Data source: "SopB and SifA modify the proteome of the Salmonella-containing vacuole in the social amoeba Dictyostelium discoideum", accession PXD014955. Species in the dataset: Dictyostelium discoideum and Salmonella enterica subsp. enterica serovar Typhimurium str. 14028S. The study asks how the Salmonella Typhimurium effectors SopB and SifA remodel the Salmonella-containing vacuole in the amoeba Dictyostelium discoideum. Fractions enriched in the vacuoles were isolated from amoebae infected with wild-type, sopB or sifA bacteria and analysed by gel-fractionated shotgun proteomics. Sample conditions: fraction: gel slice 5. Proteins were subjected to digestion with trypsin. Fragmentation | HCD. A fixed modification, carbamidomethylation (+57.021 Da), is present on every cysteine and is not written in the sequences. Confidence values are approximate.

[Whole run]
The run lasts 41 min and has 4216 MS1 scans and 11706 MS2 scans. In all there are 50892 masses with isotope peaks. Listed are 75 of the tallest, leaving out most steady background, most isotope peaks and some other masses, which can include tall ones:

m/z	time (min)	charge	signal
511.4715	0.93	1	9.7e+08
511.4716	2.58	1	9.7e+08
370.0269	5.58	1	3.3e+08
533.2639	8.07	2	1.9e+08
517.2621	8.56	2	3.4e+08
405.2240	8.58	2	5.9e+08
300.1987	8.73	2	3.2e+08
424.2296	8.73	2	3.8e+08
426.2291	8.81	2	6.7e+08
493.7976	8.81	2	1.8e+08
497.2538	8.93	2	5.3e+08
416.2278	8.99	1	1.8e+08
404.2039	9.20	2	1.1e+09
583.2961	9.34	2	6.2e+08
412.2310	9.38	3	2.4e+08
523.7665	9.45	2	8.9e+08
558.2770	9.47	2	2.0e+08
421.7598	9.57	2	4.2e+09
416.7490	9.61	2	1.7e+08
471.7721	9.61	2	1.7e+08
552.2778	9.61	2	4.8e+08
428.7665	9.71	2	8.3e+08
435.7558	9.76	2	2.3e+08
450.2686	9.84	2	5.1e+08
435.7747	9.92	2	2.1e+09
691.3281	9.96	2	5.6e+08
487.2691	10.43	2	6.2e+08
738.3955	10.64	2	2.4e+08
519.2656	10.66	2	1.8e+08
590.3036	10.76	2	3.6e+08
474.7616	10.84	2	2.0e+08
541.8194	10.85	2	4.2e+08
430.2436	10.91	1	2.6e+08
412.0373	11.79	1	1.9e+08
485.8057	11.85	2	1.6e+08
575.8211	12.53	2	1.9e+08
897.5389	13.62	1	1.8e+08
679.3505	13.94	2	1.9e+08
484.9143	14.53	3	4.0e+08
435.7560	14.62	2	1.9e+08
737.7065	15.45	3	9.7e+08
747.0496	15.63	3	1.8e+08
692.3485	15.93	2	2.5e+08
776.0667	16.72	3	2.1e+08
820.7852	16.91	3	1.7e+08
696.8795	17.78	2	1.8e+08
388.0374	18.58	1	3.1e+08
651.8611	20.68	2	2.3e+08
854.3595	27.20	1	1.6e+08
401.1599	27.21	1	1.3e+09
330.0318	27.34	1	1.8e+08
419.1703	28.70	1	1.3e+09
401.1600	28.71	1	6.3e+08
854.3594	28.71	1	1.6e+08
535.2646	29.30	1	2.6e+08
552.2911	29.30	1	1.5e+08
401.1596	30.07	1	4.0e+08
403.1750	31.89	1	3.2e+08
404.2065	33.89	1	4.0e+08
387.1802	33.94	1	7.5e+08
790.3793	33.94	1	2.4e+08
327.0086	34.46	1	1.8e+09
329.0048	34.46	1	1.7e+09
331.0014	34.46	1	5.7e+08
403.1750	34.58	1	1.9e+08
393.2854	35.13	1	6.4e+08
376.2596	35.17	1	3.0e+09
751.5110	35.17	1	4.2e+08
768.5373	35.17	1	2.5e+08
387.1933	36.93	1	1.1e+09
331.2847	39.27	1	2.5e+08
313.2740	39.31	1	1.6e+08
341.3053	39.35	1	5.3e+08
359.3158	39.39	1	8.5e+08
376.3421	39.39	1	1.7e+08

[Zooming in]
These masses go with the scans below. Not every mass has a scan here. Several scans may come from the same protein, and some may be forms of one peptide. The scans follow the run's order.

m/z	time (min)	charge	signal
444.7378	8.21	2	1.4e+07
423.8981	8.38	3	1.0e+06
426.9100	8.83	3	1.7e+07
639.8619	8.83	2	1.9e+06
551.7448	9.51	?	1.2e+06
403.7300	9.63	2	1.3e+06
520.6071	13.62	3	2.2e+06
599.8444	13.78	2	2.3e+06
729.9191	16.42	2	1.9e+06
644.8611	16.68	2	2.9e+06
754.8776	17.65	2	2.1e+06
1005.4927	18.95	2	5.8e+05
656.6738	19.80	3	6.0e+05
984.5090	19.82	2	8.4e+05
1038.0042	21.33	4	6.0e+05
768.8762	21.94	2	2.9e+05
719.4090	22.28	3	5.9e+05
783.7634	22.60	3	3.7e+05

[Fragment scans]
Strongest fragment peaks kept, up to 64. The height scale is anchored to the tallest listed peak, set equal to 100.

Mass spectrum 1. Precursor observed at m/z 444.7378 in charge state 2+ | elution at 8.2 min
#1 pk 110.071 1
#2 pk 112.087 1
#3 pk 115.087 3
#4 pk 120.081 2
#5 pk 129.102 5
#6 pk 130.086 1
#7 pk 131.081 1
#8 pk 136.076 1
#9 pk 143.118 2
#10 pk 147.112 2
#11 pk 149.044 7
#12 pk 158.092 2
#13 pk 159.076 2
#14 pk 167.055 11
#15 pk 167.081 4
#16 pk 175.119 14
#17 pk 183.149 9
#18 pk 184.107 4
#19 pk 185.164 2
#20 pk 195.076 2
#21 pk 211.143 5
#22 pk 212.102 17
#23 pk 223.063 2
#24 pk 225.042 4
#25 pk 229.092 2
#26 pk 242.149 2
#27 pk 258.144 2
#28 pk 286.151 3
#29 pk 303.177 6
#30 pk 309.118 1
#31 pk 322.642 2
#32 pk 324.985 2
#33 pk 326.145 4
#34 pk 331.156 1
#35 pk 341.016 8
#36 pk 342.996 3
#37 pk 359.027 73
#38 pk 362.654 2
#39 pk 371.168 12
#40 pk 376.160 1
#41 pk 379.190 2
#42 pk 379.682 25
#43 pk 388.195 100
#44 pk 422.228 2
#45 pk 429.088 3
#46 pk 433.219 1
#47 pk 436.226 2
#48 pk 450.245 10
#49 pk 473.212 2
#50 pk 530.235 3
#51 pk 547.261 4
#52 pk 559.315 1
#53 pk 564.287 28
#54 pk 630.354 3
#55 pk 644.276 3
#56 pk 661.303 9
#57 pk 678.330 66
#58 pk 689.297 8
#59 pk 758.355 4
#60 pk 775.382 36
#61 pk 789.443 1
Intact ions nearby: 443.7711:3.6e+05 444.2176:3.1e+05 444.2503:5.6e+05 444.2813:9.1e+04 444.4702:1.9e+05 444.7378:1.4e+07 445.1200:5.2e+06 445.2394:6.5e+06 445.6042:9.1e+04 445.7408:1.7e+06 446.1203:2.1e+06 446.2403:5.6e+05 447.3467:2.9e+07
Peak identities: 388.195 = y6(2+) | 678.330 = y5 | 775.382 = y6 | 564.287 = y4 | 379.682 = y6-NH3(2+) | 212.102 = PN internal | 175.119 = y1 | 450.245 = y3 | 183.149 = a2 | 661.303 = y5-NH3 | 303.177 = y2 | 211.143 = b2 | 758.355 = y6-NH3 | 326.145 = PNN internal | 184.107 = PN-CO internal | 547.261 = y4-NH3 | 286.151 = y2-NH3 | 120.081 = immonium F | 436.226 = prec-NH3(2+) | 158.092 = y1-NH3 | 473.212 = PNNF internal | 229.092 = NN internal | 376.160 = NNF internal | 112.087 = immonium R-NH3 | 433.219 = y3-NH3 | 331.156 = y5-NH3(2+)
First choice: LPNNFQR 0.99

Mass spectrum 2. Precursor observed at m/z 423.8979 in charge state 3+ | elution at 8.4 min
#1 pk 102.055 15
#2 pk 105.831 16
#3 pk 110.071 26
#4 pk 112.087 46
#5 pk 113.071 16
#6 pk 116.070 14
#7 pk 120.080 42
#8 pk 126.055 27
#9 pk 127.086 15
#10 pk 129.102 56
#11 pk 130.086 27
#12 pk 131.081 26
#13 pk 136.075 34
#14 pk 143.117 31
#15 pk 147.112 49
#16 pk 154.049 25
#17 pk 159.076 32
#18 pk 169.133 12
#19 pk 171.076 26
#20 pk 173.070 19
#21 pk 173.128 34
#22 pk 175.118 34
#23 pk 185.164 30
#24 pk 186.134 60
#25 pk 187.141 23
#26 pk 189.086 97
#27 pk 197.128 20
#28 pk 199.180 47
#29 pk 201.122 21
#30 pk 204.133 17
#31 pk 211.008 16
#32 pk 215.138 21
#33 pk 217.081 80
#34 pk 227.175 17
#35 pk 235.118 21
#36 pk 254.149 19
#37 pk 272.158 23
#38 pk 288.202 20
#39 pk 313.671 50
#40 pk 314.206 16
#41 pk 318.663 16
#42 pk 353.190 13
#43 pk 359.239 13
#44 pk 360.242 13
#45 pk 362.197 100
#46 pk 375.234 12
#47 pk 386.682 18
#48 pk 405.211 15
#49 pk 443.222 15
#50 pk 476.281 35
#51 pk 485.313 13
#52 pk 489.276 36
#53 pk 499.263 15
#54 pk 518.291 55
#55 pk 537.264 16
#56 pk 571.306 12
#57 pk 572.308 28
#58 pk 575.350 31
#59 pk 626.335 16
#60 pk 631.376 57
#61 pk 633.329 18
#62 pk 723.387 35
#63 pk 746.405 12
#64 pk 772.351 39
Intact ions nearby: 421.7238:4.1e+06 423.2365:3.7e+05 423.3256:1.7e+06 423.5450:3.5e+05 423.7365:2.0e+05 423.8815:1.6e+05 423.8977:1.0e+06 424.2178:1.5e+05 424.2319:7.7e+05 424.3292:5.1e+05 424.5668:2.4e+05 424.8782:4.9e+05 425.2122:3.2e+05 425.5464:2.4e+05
Peak identities: 362.197 = y3 | 129.102 = y1-H2O | 147.112 = y1 | 772.351 = y7 | 159.076 = b2 | 130.086 = y1-NH3 | 131.081 = a2 | 110.071 = immonium H | 272.158 = b3 | 254.149 = b3-H2O | 386.682 = y7(2+) | 314.206 = LLS internal | 443.222 = y8(2+) | 499.263 = y4
First choice: GTILLSADHQSK 0.99

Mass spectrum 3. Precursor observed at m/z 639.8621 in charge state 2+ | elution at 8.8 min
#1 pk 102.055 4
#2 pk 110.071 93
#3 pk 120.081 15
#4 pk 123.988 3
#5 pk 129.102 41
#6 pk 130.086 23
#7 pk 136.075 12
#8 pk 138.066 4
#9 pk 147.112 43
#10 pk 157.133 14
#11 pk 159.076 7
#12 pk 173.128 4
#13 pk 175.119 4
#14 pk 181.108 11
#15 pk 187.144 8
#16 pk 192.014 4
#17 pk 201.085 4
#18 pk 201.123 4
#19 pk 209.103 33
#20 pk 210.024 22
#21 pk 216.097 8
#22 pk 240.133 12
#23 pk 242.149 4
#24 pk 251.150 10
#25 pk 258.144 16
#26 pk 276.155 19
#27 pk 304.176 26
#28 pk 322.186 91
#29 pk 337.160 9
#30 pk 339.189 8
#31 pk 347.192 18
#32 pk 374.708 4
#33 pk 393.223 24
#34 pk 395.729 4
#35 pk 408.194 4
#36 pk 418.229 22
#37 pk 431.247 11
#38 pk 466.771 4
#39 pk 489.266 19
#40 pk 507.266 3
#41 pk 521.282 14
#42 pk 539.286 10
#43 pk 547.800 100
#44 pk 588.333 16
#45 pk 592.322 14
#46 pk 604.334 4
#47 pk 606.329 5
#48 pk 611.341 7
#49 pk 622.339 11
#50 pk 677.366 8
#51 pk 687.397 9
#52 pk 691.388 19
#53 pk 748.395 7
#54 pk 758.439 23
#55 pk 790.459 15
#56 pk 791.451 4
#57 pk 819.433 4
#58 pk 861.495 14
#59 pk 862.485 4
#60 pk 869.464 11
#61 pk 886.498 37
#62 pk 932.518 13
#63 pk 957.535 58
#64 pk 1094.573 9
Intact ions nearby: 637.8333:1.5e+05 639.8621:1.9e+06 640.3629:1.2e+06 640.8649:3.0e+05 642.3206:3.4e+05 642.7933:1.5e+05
Peak identities: 547.800 = y11(2+) | 110.071 = immonium H | 322.186 = b3 | 957.535 = y10 | 147.112 = y1 | 129.102 = y1-H2O | 886.498 = y9 | 209.103 = HA internal | 304.176 = b3-H2O | 393.223 = b4 | 758.439 = y8 | 130.086 = y1-NH3 | 418.229 = y4 | 691.388 = b7 | 276.155 = y2 | 489.266 = y5 | 347.192 = y3 | 588.333 = y6 | 258.144 = y2-H2O | 790.459 = b8 | 592.322 = b6 | 157.133 = a2 | 521.282 = b5 | 861.495 = b9 | 431.247 = b9(2+) | 181.108 = HA-CO internal | 869.464 = y9-NH3 | 539.286 = y11-NH3(2+) | 251.150 = LH internal | 687.397 = y7 | 337.160 = HAQ internal | 201.085 = AE internal | 102.055 = immonium E | 466.771 = b10(2+) | 242.149 = VAA internal | 395.729 = b8(2+)
First choice: ALHAQAVVAAAEK 0.99

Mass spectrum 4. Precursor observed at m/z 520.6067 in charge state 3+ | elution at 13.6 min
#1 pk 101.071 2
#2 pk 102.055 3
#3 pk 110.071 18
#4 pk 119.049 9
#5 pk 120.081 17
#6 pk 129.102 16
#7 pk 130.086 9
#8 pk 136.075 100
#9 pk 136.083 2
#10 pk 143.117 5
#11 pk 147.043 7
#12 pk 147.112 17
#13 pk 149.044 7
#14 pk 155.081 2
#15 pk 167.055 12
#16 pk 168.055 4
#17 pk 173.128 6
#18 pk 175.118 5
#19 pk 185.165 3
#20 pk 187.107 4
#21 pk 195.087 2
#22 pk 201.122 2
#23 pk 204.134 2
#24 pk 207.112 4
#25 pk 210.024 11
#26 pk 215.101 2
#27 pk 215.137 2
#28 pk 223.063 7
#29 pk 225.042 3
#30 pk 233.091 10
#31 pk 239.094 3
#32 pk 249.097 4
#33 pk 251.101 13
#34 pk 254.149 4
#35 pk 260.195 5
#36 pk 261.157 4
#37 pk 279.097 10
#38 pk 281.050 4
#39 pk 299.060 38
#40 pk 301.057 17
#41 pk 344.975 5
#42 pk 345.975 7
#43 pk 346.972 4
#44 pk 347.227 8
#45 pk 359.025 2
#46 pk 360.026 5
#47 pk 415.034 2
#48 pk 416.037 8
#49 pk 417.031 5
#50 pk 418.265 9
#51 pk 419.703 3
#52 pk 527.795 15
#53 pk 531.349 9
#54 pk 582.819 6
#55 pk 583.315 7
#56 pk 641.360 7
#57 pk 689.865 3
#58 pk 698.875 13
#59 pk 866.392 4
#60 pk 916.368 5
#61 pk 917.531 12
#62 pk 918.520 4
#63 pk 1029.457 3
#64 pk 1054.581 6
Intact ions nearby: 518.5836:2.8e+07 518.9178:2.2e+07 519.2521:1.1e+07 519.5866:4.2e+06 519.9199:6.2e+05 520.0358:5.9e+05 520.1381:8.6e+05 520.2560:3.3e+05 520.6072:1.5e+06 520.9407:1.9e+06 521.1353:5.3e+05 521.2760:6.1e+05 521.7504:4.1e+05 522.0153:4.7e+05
Peak identities: 136.075 = immonium Y | 110.071 = immonium H | 147.112 = y1 | 129.102 = y1-H2O | 527.795 = y10(2+) | 698.875 = y13(2+) | 251.101 = a2 | 917.531 = y9 | 279.097 = b2 | 130.086 = y1-NH3 | 531.349 = y5 | 418.265 = y4 | 347.227 = y3 | 583.315 = y11-NH3(2+) | 641.360 = y12(2+) | 582.819 = y11-H2O(2+) | 1054.581 = y10 | 260.195 = y2 | 916.368 = b8 | 187.107 = DV-CO internal | 102.055 = immonium E | 1029.457 = b9 | 689.865 = y13-H2O(2+) | 195.087 = HG internal | 215.101 = DV internal | 201.122 = y4-NH3(2+) | 101.071 = immonium Q
First choice: YDVQHGSEILASIK 0.99

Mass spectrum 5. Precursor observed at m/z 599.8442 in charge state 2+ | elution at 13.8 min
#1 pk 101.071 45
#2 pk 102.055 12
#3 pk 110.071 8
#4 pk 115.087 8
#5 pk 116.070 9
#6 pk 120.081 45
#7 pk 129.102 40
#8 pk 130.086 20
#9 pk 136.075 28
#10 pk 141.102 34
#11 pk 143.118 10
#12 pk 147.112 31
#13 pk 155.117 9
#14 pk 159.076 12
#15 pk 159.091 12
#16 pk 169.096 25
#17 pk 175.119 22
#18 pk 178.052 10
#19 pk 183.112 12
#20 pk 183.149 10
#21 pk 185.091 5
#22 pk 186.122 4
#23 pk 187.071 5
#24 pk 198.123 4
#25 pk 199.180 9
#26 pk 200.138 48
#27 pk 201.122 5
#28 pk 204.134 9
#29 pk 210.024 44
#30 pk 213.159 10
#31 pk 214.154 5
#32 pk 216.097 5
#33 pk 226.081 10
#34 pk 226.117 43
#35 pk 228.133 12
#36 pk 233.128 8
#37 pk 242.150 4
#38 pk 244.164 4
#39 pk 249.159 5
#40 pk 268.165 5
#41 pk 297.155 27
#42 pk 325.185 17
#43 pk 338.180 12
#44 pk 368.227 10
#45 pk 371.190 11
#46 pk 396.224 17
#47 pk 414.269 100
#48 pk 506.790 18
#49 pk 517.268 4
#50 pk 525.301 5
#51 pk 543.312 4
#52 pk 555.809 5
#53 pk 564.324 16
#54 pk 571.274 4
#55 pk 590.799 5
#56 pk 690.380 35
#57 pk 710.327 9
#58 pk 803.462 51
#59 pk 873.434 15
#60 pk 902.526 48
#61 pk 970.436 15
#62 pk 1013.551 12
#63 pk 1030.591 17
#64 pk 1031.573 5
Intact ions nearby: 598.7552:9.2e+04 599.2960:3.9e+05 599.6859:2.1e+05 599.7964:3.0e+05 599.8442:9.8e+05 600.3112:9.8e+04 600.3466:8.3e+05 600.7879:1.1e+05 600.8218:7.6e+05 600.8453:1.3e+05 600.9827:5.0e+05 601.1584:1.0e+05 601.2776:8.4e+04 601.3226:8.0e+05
Peak identities: 414.269 = y4 | 803.462 = y7 | 200.138 = QV-CO internal | 902.526 = y8 | 120.081 = immonium F | 101.071 = immonium Q | 226.117 = PQ internal | 129.102 = y1-H2O | 690.380 = y6 | 141.102 = a2 | 147.112 = y1 | 297.155 = b3 | 169.096 = b2 | 130.086 = y1-NH3 | 506.790 = y9-H2O(2+) | 325.185 = PQV internal | 1030.591 = y9 | 396.224 = b4 | 564.324 = y10(2+) | 1013.551 = y9-NH3 | 228.133 = QV internal | 102.055 = immonium E | 368.227 = a4 | 213.159 = VI internal | 525.301 = y5-H2O | 268.165 = PGI internal | 555.809 = y10-NH3(2+) | 198.123 = PQ-CO internal | 543.312 = y5
First choice: APQVIFEPGIK 0.98

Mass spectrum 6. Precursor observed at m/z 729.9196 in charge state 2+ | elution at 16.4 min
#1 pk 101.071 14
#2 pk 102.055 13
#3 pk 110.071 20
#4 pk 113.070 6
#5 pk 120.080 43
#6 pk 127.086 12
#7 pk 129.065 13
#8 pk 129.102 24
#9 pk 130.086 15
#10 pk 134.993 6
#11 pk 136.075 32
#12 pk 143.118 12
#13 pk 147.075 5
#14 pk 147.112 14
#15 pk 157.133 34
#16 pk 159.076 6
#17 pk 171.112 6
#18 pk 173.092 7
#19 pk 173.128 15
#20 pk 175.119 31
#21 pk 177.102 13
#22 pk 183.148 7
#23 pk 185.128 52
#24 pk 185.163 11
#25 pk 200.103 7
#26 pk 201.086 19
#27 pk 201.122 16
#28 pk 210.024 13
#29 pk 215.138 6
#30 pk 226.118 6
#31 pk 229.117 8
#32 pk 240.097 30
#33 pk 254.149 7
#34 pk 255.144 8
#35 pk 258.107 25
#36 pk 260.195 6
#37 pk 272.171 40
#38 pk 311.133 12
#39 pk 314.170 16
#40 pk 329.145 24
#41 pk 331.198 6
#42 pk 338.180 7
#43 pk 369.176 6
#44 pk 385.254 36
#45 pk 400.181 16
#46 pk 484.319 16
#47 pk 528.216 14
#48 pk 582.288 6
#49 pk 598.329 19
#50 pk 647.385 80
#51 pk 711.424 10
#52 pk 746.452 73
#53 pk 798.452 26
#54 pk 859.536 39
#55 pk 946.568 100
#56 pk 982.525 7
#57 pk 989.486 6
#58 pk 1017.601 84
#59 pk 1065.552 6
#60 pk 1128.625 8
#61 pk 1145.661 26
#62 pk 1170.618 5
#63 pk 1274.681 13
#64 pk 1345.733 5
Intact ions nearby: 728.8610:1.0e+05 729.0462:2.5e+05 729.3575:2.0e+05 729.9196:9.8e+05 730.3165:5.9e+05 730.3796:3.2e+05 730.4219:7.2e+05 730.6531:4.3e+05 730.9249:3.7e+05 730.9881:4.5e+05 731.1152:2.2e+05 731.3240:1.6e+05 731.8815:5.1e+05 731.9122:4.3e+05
Peak identities: 946.568 = y8 | 1017.601 = y9 | 647.385 = y5 | 746.452 = y6 | 185.128 = b2 | 272.171 = y2 | 859.536 = y7 | 385.254 = y3 | 157.133 = a2 | 136.075 = immonium Y | 175.119 = y1 | 240.097 = EQ-H2O internal | 1145.661 = y10 | 258.107 = EQ internal | 329.145 = AEQ internal | 201.086 = AE internal | 484.319 = y4 | 201.122 = SL internal | 400.181 = AEQA internal | 314.170 = b3 | 173.128 = SL-CO internal | 101.071 = immonium Q | 102.055 = immonium E | 311.133 = AEQ-H2O internal | 255.144 = y2-NH3 | 200.103 = QA internal | 173.092 = AE-CO internal | 582.288 = b6-H2O | 159.076 = AS internal | 1345.733 = y12
First choice: IAEQASLVYVLPR 0.99

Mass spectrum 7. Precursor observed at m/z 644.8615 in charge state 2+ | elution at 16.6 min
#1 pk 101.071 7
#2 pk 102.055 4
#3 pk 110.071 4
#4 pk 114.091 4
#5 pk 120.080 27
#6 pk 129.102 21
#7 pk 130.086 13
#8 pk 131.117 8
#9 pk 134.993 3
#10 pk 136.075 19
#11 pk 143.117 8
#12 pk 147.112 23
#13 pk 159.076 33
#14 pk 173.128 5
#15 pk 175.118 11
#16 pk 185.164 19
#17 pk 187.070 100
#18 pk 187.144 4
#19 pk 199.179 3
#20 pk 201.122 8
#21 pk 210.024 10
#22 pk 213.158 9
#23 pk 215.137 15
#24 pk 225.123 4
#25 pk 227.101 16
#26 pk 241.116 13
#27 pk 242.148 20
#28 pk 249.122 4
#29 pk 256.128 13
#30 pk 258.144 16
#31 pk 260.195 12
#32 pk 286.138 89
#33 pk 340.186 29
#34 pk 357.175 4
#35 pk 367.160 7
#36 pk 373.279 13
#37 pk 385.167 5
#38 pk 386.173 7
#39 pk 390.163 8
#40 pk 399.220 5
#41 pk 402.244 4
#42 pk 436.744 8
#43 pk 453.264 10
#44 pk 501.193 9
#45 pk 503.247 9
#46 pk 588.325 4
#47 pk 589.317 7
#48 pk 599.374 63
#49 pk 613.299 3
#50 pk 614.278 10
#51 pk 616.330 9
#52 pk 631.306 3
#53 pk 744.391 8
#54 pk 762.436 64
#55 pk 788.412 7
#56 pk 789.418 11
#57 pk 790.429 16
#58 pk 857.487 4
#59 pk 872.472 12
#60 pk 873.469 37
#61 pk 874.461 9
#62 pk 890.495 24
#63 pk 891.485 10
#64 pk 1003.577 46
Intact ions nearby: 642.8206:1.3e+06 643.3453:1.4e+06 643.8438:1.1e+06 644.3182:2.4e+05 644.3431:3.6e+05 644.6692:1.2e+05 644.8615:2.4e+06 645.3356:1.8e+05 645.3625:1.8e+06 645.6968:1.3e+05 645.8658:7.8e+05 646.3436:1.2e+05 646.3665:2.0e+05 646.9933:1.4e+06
Peak identities: 187.070 = b2 | 286.138 = b3 | 762.436 = y6 | 599.374 = y5 | 1003.577 = y8 | 873.469 = y7-NH3 | 159.076 = a2 | 340.186 = PEL internal | 890.495 = y7 | 147.112 = y1 | 129.102 = y1-H2O | 242.148 = LQ internal | 136.075 = immonium Y | 185.164 = VL-CO internal | 227.101 = PE internal | 258.144 = a3 | 130.086 = y1-NH3 | 373.279 = y3 | 260.195 = y2 | 503.247 = YPEL internal | 213.158 = VL internal | 390.163 = YPE internal | 436.744 = y7-H2O(2+) | 101.071 = immonium Q | 399.220 = b4 | 102.055 = immonium E
First choice: DAVLQYPELIK 0.99

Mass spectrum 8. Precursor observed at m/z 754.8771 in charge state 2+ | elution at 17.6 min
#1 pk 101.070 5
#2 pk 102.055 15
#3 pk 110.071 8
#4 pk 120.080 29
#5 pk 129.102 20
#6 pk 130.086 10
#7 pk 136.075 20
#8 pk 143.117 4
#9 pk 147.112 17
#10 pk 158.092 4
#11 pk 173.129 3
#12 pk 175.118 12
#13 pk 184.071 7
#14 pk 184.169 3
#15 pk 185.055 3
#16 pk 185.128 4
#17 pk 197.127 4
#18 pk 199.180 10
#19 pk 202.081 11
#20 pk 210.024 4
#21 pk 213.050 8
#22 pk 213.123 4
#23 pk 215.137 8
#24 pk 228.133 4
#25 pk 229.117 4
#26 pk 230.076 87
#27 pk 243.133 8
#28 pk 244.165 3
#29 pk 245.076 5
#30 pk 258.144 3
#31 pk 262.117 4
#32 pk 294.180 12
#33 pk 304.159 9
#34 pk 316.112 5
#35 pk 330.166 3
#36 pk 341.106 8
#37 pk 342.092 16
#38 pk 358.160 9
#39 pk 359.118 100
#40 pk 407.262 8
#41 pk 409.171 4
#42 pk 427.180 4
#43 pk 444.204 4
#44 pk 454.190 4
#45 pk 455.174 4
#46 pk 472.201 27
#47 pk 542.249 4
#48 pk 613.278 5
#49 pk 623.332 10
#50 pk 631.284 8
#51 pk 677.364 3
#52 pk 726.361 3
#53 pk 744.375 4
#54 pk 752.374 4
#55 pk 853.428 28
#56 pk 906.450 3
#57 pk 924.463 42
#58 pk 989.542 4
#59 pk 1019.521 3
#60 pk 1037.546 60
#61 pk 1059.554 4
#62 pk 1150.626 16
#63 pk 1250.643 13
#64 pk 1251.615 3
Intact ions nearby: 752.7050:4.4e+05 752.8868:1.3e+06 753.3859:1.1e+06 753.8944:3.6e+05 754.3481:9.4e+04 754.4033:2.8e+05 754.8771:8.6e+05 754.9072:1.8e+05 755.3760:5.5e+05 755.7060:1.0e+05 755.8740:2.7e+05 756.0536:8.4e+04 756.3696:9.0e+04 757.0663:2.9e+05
Peak identities: 359.118 = b3 | 230.076 = b2 | 1037.546 = y9 | 924.463 = y8 | 120.080 = immonium F | 853.428 = y7 | 472.201 = b4 | 129.102 = y1-H2O | 147.112 = y1 | 1150.626 = y10 | 342.092 = b3-NH3 | 102.055 = immonium E | 294.180 = y2 | 202.081 = a2 | 130.086 = y1-NH3 | 623.332 = y5 | 358.160 = DEI internal | 243.133 = EI internal | 215.137 = EI-CO internal | 407.262 = y3 | 341.106 = b3-H2O | 213.050 = b2-NH3 | 245.076 = DE internal | 455.174 = b4-NH3 | 752.374 = y6 | 444.204 = a4 | 185.128 = LA internal | 454.190 = b4-H2O | 229.117 = DL internal | 906.450 = y8-H2O | 330.166 = TDL internal
First choice: NDEILATETDLFK 0.99

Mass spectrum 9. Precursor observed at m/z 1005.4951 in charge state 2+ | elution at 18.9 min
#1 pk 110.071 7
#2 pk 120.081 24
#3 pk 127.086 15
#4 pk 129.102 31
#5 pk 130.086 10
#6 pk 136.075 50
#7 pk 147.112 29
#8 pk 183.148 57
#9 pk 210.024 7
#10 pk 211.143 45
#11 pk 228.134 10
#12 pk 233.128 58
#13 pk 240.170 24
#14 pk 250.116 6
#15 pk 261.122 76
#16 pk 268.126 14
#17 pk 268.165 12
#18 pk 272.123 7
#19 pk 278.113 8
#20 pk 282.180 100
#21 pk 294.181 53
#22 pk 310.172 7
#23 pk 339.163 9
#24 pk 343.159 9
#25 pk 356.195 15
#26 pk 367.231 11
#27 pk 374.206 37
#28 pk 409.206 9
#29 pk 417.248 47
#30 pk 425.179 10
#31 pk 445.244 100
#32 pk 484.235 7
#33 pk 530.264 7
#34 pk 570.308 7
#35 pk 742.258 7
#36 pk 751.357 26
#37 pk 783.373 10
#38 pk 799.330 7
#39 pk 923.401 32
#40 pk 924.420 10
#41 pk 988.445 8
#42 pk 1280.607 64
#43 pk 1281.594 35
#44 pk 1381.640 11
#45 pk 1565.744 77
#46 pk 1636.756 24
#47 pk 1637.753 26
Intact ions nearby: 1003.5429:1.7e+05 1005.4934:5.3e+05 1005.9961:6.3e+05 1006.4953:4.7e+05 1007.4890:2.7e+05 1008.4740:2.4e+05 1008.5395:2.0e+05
Peak identities: 282.180 = PIA internal | 445.244 = b4 | 1565.744 = y14 | 261.122 = b2 | 1280.607 = y11 | 233.128 = a2 | 183.148 = PI-CO internal | 294.181 = y2 | 136.075 = immonium Y | 417.248 = a4 | 211.143 = PI internal | 374.206 = b3 | 923.401 = y8 | 129.102 = y1-H2O | 147.112 = y1 | 1637.753 = y15 M+1 | 751.357 = y6 | 120.081 = immonium F | 1636.756 = y15 | 356.195 = b3-H2O | 1381.640 = y12 | 130.086 = y1-NH3 | 783.373 = y14(2+) | 409.206 = y3 | 343.159 = NVE internal
First choice: YPIAPSTPFLGDNVEDFK 0.99

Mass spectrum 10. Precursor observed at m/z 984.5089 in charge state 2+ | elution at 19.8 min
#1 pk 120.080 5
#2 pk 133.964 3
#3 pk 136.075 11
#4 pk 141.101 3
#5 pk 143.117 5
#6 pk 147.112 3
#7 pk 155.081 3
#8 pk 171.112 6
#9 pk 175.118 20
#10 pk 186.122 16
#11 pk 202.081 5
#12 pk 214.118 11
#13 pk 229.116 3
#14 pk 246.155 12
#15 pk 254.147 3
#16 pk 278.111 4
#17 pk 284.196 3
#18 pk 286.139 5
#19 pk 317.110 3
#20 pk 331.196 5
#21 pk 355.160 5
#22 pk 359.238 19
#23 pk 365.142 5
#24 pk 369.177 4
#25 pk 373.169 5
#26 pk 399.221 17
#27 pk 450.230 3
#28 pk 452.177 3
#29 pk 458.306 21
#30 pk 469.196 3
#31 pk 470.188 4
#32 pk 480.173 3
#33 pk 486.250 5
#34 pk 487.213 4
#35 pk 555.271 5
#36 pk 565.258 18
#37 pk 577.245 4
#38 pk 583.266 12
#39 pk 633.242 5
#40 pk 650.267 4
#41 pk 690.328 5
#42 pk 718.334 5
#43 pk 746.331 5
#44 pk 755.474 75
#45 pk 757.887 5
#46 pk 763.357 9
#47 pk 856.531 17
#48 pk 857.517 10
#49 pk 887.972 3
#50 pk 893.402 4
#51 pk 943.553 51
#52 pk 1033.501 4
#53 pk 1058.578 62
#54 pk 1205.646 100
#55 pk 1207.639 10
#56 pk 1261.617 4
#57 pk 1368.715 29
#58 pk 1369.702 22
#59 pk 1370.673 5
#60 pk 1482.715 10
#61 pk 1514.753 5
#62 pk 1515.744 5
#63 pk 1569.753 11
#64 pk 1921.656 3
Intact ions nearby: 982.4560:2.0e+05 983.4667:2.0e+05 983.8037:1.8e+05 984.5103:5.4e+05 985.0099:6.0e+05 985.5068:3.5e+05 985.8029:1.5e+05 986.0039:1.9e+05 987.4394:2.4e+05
Peak identities: 1205.646 = y11 | 755.474 = y7 | 1058.578 = y10 | 943.553 = y9 | 1368.715 = y12 | 458.306 = y4 | 175.118 = y1 | 359.238 = y3 | 399.221 = b4 | 583.266 = b6-NH3 | 246.155 = y2 | 136.075 = immonium Y | 763.357 = b7 | 171.112 = b2 | 120.080 = immonium F | 365.142 = SNY internal | 746.331 = b7-NH3 | 286.139 = GLD internal | 202.081 = SN internal | 373.169 = GLDS internal | 486.250 = b5 | 143.117 = a2 | 278.111 = NY internal | 893.402 = b8-NH3 | 480.173 = DSNY internal | 317.110 = DSN internal | 229.116 = LD internal | 284.196 = b3
First choice: LGLDSNYFDSTPSIVIAR 0.99

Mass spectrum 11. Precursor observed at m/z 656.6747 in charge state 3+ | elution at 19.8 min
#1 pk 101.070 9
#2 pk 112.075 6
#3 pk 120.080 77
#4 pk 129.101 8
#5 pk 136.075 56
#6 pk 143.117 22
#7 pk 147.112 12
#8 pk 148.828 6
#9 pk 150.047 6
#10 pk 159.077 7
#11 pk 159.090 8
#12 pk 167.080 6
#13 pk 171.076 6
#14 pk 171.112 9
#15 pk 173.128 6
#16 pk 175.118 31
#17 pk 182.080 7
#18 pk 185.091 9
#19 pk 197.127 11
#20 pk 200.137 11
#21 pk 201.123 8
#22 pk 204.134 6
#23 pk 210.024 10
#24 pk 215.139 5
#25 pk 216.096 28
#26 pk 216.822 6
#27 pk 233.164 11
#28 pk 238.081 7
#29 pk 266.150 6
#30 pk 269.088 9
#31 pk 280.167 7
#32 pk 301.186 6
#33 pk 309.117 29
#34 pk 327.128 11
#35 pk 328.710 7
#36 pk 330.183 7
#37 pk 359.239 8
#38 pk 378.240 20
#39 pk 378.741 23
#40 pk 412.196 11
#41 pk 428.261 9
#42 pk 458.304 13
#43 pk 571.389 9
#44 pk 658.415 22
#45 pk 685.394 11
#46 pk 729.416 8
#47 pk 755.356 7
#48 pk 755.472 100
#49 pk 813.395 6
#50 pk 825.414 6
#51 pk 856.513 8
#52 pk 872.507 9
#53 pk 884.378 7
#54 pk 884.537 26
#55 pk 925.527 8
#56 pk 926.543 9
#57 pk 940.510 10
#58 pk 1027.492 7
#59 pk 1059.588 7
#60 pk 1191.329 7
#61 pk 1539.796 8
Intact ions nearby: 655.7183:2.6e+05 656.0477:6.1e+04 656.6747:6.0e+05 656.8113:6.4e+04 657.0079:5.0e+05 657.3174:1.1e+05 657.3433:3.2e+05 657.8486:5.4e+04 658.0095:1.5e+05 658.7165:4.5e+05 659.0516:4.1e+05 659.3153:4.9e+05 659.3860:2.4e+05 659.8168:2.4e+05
The same neutral mass as scan 10, in a different charge state and at about the same time. The peaks in common include scan 10's b2, y1, y3, y4 and y7.
Peak identities: 755.472 = y7 | 120.080 = immonium F | 136.075 = immonium Y | 175.118 = y1 | 143.117 = a2 | 658.415 = y6 | 378.240 = y7(2+) | 458.304 = y4 | 185.091 = PS internal | 571.389 = y5 | 171.112 = b2 | 925.527 = y9-H2O | 201.123 = SI internal | 359.239 = y3 | 856.513 = y8 | 173.128 = SI-CO internal | 167.080 = PS-H2O internal
First choice: LGLDSNYFDSTPSIVIAR 0.90

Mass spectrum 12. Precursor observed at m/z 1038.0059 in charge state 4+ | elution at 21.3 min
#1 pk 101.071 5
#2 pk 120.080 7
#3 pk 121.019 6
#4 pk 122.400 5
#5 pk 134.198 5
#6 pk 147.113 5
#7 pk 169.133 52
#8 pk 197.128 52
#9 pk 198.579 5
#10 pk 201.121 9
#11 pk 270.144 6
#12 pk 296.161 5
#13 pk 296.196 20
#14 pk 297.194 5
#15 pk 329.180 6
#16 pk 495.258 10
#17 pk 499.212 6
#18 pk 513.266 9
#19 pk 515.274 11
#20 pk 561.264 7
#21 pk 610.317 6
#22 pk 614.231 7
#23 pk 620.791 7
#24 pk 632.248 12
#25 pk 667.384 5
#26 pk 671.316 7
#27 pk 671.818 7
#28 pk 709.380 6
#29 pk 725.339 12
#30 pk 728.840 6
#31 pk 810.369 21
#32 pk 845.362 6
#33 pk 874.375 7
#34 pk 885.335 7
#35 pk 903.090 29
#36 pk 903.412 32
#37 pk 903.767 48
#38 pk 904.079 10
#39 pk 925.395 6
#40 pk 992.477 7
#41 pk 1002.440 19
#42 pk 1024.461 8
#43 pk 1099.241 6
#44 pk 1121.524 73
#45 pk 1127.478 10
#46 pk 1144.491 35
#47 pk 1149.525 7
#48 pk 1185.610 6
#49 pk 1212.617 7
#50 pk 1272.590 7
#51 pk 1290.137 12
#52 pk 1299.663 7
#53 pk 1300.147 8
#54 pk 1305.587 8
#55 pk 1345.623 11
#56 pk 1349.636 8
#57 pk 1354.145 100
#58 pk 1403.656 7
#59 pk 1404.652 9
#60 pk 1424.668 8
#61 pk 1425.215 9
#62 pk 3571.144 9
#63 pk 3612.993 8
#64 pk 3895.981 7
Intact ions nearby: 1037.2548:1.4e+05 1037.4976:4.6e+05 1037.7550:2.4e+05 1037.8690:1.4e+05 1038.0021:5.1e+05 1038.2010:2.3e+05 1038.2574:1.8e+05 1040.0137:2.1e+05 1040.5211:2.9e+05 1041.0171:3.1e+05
Peak identities: 1354.145 = y24(2+) | 1121.524 = y9 | 197.128 = PV internal | 169.133 = PV-CO internal | 1144.491 = b12 | 903.090 = y24(3+) | 810.369 = y6 | 296.196 = PVV internal | 632.248 = b7 | 725.339 = y12(2+) | 1345.623 = y24-NH3(2+) | 1127.478 = b12-NH3 | 201.121 = SI internal | 1305.587 = y23(2+) | 1024.461 = y8 | 120.080 = immonium F | 614.231 = b7-H2O | 561.264 = y9(2+) | 1403.656 = y25(2+) | 885.335 = b10-H2O | 1272.590 = y35(3+) | 610.317 = PSSIQP internal | 925.395 = y7 | 499.212 = b6-H2O | 329.180 = SIQ internal | 147.113 = y1 | 101.071 = immonium Q
First choice: AATSGEDPSSIQPVVPPTSNLDFEGSLTNLPVDHFDYTK isolated at M+3 0.90

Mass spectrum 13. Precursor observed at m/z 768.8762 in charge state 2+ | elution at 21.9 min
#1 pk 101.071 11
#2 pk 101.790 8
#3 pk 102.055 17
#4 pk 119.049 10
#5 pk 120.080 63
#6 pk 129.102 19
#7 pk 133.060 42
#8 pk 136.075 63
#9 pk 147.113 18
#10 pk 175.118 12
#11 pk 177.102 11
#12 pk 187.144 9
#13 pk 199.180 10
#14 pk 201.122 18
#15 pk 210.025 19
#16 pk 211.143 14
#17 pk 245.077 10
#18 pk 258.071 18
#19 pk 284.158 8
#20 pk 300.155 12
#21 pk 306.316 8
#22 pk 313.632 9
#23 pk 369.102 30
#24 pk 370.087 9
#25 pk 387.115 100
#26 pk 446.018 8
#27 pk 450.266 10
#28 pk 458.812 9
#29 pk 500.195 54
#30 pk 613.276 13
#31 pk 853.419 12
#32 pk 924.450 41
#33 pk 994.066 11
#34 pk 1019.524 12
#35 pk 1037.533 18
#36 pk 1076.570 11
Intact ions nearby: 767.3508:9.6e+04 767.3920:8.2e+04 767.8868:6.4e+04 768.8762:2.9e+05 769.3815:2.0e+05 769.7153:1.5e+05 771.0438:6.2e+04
Against scan 8, this peptide measures about 28.00 Da heavier. The peaks in common include scan 8's y1, y7, y8 and y9. Shifted by that mass: that scan's b2 to 258.071, b3 to 387.115, b4 to 500.195.
Peak identities: 387.115 = b3 | 120.080 = immonium F | 500.195 = b4 | 924.450 = y8 | 369.102 = b3-H2O | 129.102 = y1-H2O | 1037.533 = y9 | 147.113 = y1 | 258.071 = b2 | 102.055 = immonium E | 613.276 = b5 | 1019.524 = y9-H2O | 853.419 = y7 | 245.077 = DE internal | 370.087 = b3-NH3
First choice: [+27.9949]-NDEILATETDLFK 0.80

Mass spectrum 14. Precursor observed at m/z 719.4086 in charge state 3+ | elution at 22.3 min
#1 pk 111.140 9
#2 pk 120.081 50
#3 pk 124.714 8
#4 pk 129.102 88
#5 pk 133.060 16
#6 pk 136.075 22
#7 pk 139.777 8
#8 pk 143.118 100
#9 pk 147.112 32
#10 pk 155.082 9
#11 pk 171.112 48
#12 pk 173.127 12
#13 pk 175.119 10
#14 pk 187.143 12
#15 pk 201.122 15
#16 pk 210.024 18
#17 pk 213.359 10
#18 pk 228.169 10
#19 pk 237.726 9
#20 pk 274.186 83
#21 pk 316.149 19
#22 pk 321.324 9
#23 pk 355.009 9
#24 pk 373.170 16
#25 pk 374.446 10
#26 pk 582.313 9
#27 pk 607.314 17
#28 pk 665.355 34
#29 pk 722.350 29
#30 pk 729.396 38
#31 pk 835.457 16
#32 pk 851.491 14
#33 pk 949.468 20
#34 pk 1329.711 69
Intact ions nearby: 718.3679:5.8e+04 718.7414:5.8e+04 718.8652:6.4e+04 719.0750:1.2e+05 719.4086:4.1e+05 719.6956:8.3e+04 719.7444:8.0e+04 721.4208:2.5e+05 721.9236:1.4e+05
Peak identities: 143.118 = a2 | 274.186 = y2 | 1329.711 = y12 | 120.081 = immonium F | 171.112 = b2 | 729.396 = y13(2+) | 665.355 = y12(2+) | 722.350 = y6 | 949.468 = y8 | 316.149 = ISD internal | 607.314 = y5 | 373.170 = b4 | 201.122 = IS internal | 173.127 = IS-CO internal | 228.169 = VK internal | 175.119 = y1 | 155.082 = PG internal
First choice: GISDILVKPGLINLDFADVR isolated at M+1 0.90

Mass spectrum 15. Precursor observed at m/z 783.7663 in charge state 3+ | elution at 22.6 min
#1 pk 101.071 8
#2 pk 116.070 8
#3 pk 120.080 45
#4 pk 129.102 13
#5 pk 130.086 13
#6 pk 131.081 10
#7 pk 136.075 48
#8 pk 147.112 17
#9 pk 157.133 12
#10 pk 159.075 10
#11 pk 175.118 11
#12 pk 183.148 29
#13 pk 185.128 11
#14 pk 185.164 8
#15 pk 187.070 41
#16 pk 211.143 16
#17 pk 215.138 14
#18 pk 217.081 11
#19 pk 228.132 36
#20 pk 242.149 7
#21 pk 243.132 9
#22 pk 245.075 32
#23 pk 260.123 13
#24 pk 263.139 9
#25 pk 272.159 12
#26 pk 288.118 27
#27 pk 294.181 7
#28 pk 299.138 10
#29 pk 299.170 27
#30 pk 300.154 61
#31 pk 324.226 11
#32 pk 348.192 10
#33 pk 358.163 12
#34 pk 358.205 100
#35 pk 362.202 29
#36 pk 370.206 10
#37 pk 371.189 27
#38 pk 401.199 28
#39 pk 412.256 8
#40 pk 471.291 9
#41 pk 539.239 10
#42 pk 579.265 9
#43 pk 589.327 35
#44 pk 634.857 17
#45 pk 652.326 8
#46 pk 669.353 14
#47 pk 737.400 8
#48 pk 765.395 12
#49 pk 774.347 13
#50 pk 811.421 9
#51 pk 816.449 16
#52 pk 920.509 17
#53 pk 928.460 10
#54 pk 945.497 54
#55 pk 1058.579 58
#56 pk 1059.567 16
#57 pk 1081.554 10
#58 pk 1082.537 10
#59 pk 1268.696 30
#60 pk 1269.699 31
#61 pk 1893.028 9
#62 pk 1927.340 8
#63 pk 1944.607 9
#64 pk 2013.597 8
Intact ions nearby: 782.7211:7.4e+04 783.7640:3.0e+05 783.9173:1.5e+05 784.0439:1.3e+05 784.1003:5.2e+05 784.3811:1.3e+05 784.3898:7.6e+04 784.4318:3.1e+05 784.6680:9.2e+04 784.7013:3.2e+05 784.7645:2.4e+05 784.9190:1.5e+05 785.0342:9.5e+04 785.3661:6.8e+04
Peak identities: 300.154 = b3 | 1058.579 = y10 | 945.497 = y9 | 187.070 = b2 | 589.327 = y6 | 1269.699 = y12 M+1 | 1268.696 = y12 | 362.202 = y4 | 299.170 = ANI internal | 371.189 = b4 | 147.112 = y1 | 634.857 = y12(2+) | 816.449 = y8 | 669.353 = b7 | 129.102 = y1-H2O | 130.086 = y1-NH3 | 272.159 = a3 | 324.226 = PLL internal | 539.239 = b6-NH3 | 928.460 = y9-NH3 | 159.075 = a2 | 370.206 = IAAN internal | 1081.554 = b11 | 412.256 = NIAL internal | 652.326 = b7-NH3
First choice: DAIAANIALNNPLLENINISGAK 0.99

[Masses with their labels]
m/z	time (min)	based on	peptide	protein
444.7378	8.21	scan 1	LPNNFQR	hmgB
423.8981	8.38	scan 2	GTILLSADHQSK	glud2
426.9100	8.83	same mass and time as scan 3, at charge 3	ALHAQAVVAAAEK	hmgB
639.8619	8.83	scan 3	ALHAQAVVAAAEK	hmgB
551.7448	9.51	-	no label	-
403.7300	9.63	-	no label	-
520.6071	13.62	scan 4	YDVQHGSEILASIK	glud2
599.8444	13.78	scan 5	APQVIFEPGIK	Synaptosomal-associated protein 47 (Q55GN5)
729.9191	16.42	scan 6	IAEQASLVYVLPR	glud2
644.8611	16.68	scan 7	DAVLQYPELIK	glud2
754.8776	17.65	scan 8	NDEILATETDLFK	glud2
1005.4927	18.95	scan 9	YPIAPSTPFLGDNVEDFK	S5 DRBM domain-containing protein (Q54CA5)
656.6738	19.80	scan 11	LGLDSNYFDSTPSIVIAR	glud2
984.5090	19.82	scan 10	LGLDSNYFDSTPSIVIAR	glud2
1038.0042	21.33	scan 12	AATSGEDPSSIQPVVPPTSNLDFEGSLTNLPVDHFDYTK isolated at M+3	hmgB
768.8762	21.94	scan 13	[+27.9949]-NDEILATETDLFK (uncertain)	glud2, if the peptide is right
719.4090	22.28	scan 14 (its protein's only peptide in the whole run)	GISDILVKPGLINLDFADVR isolated at M+1	fszA (rests on one peptide)
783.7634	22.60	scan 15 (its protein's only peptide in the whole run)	DAIAANIALNNPLLENINISGAK	fszA (rests on one peptide)

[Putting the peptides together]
- Scans 1, 3 and 12: 3 peptides of 3-hydroxy-3-methylglutaryl-coenzyme A reductase 2 (hmgB, P34136). These scans cover residues 78-84 and 104-155 of its 526 residues.
- Scans 2, 4, 6, 7, 8, 10 and 11: 6 peptides of Glutamate dehydrogenase 2 (glud2, Q54VI3). These scans cover residues 71-88, 225-237, 344-356, 430-440, 462-475 and 597-608 of its 1042 residues. Scan 13 may belong here too.
- Scans 14 and 15: 2 peptides of Mitochondrial division protein fszA (fszA, Q54Z54). These scans cover residues 234-253 and 275-297 of its 517 residues.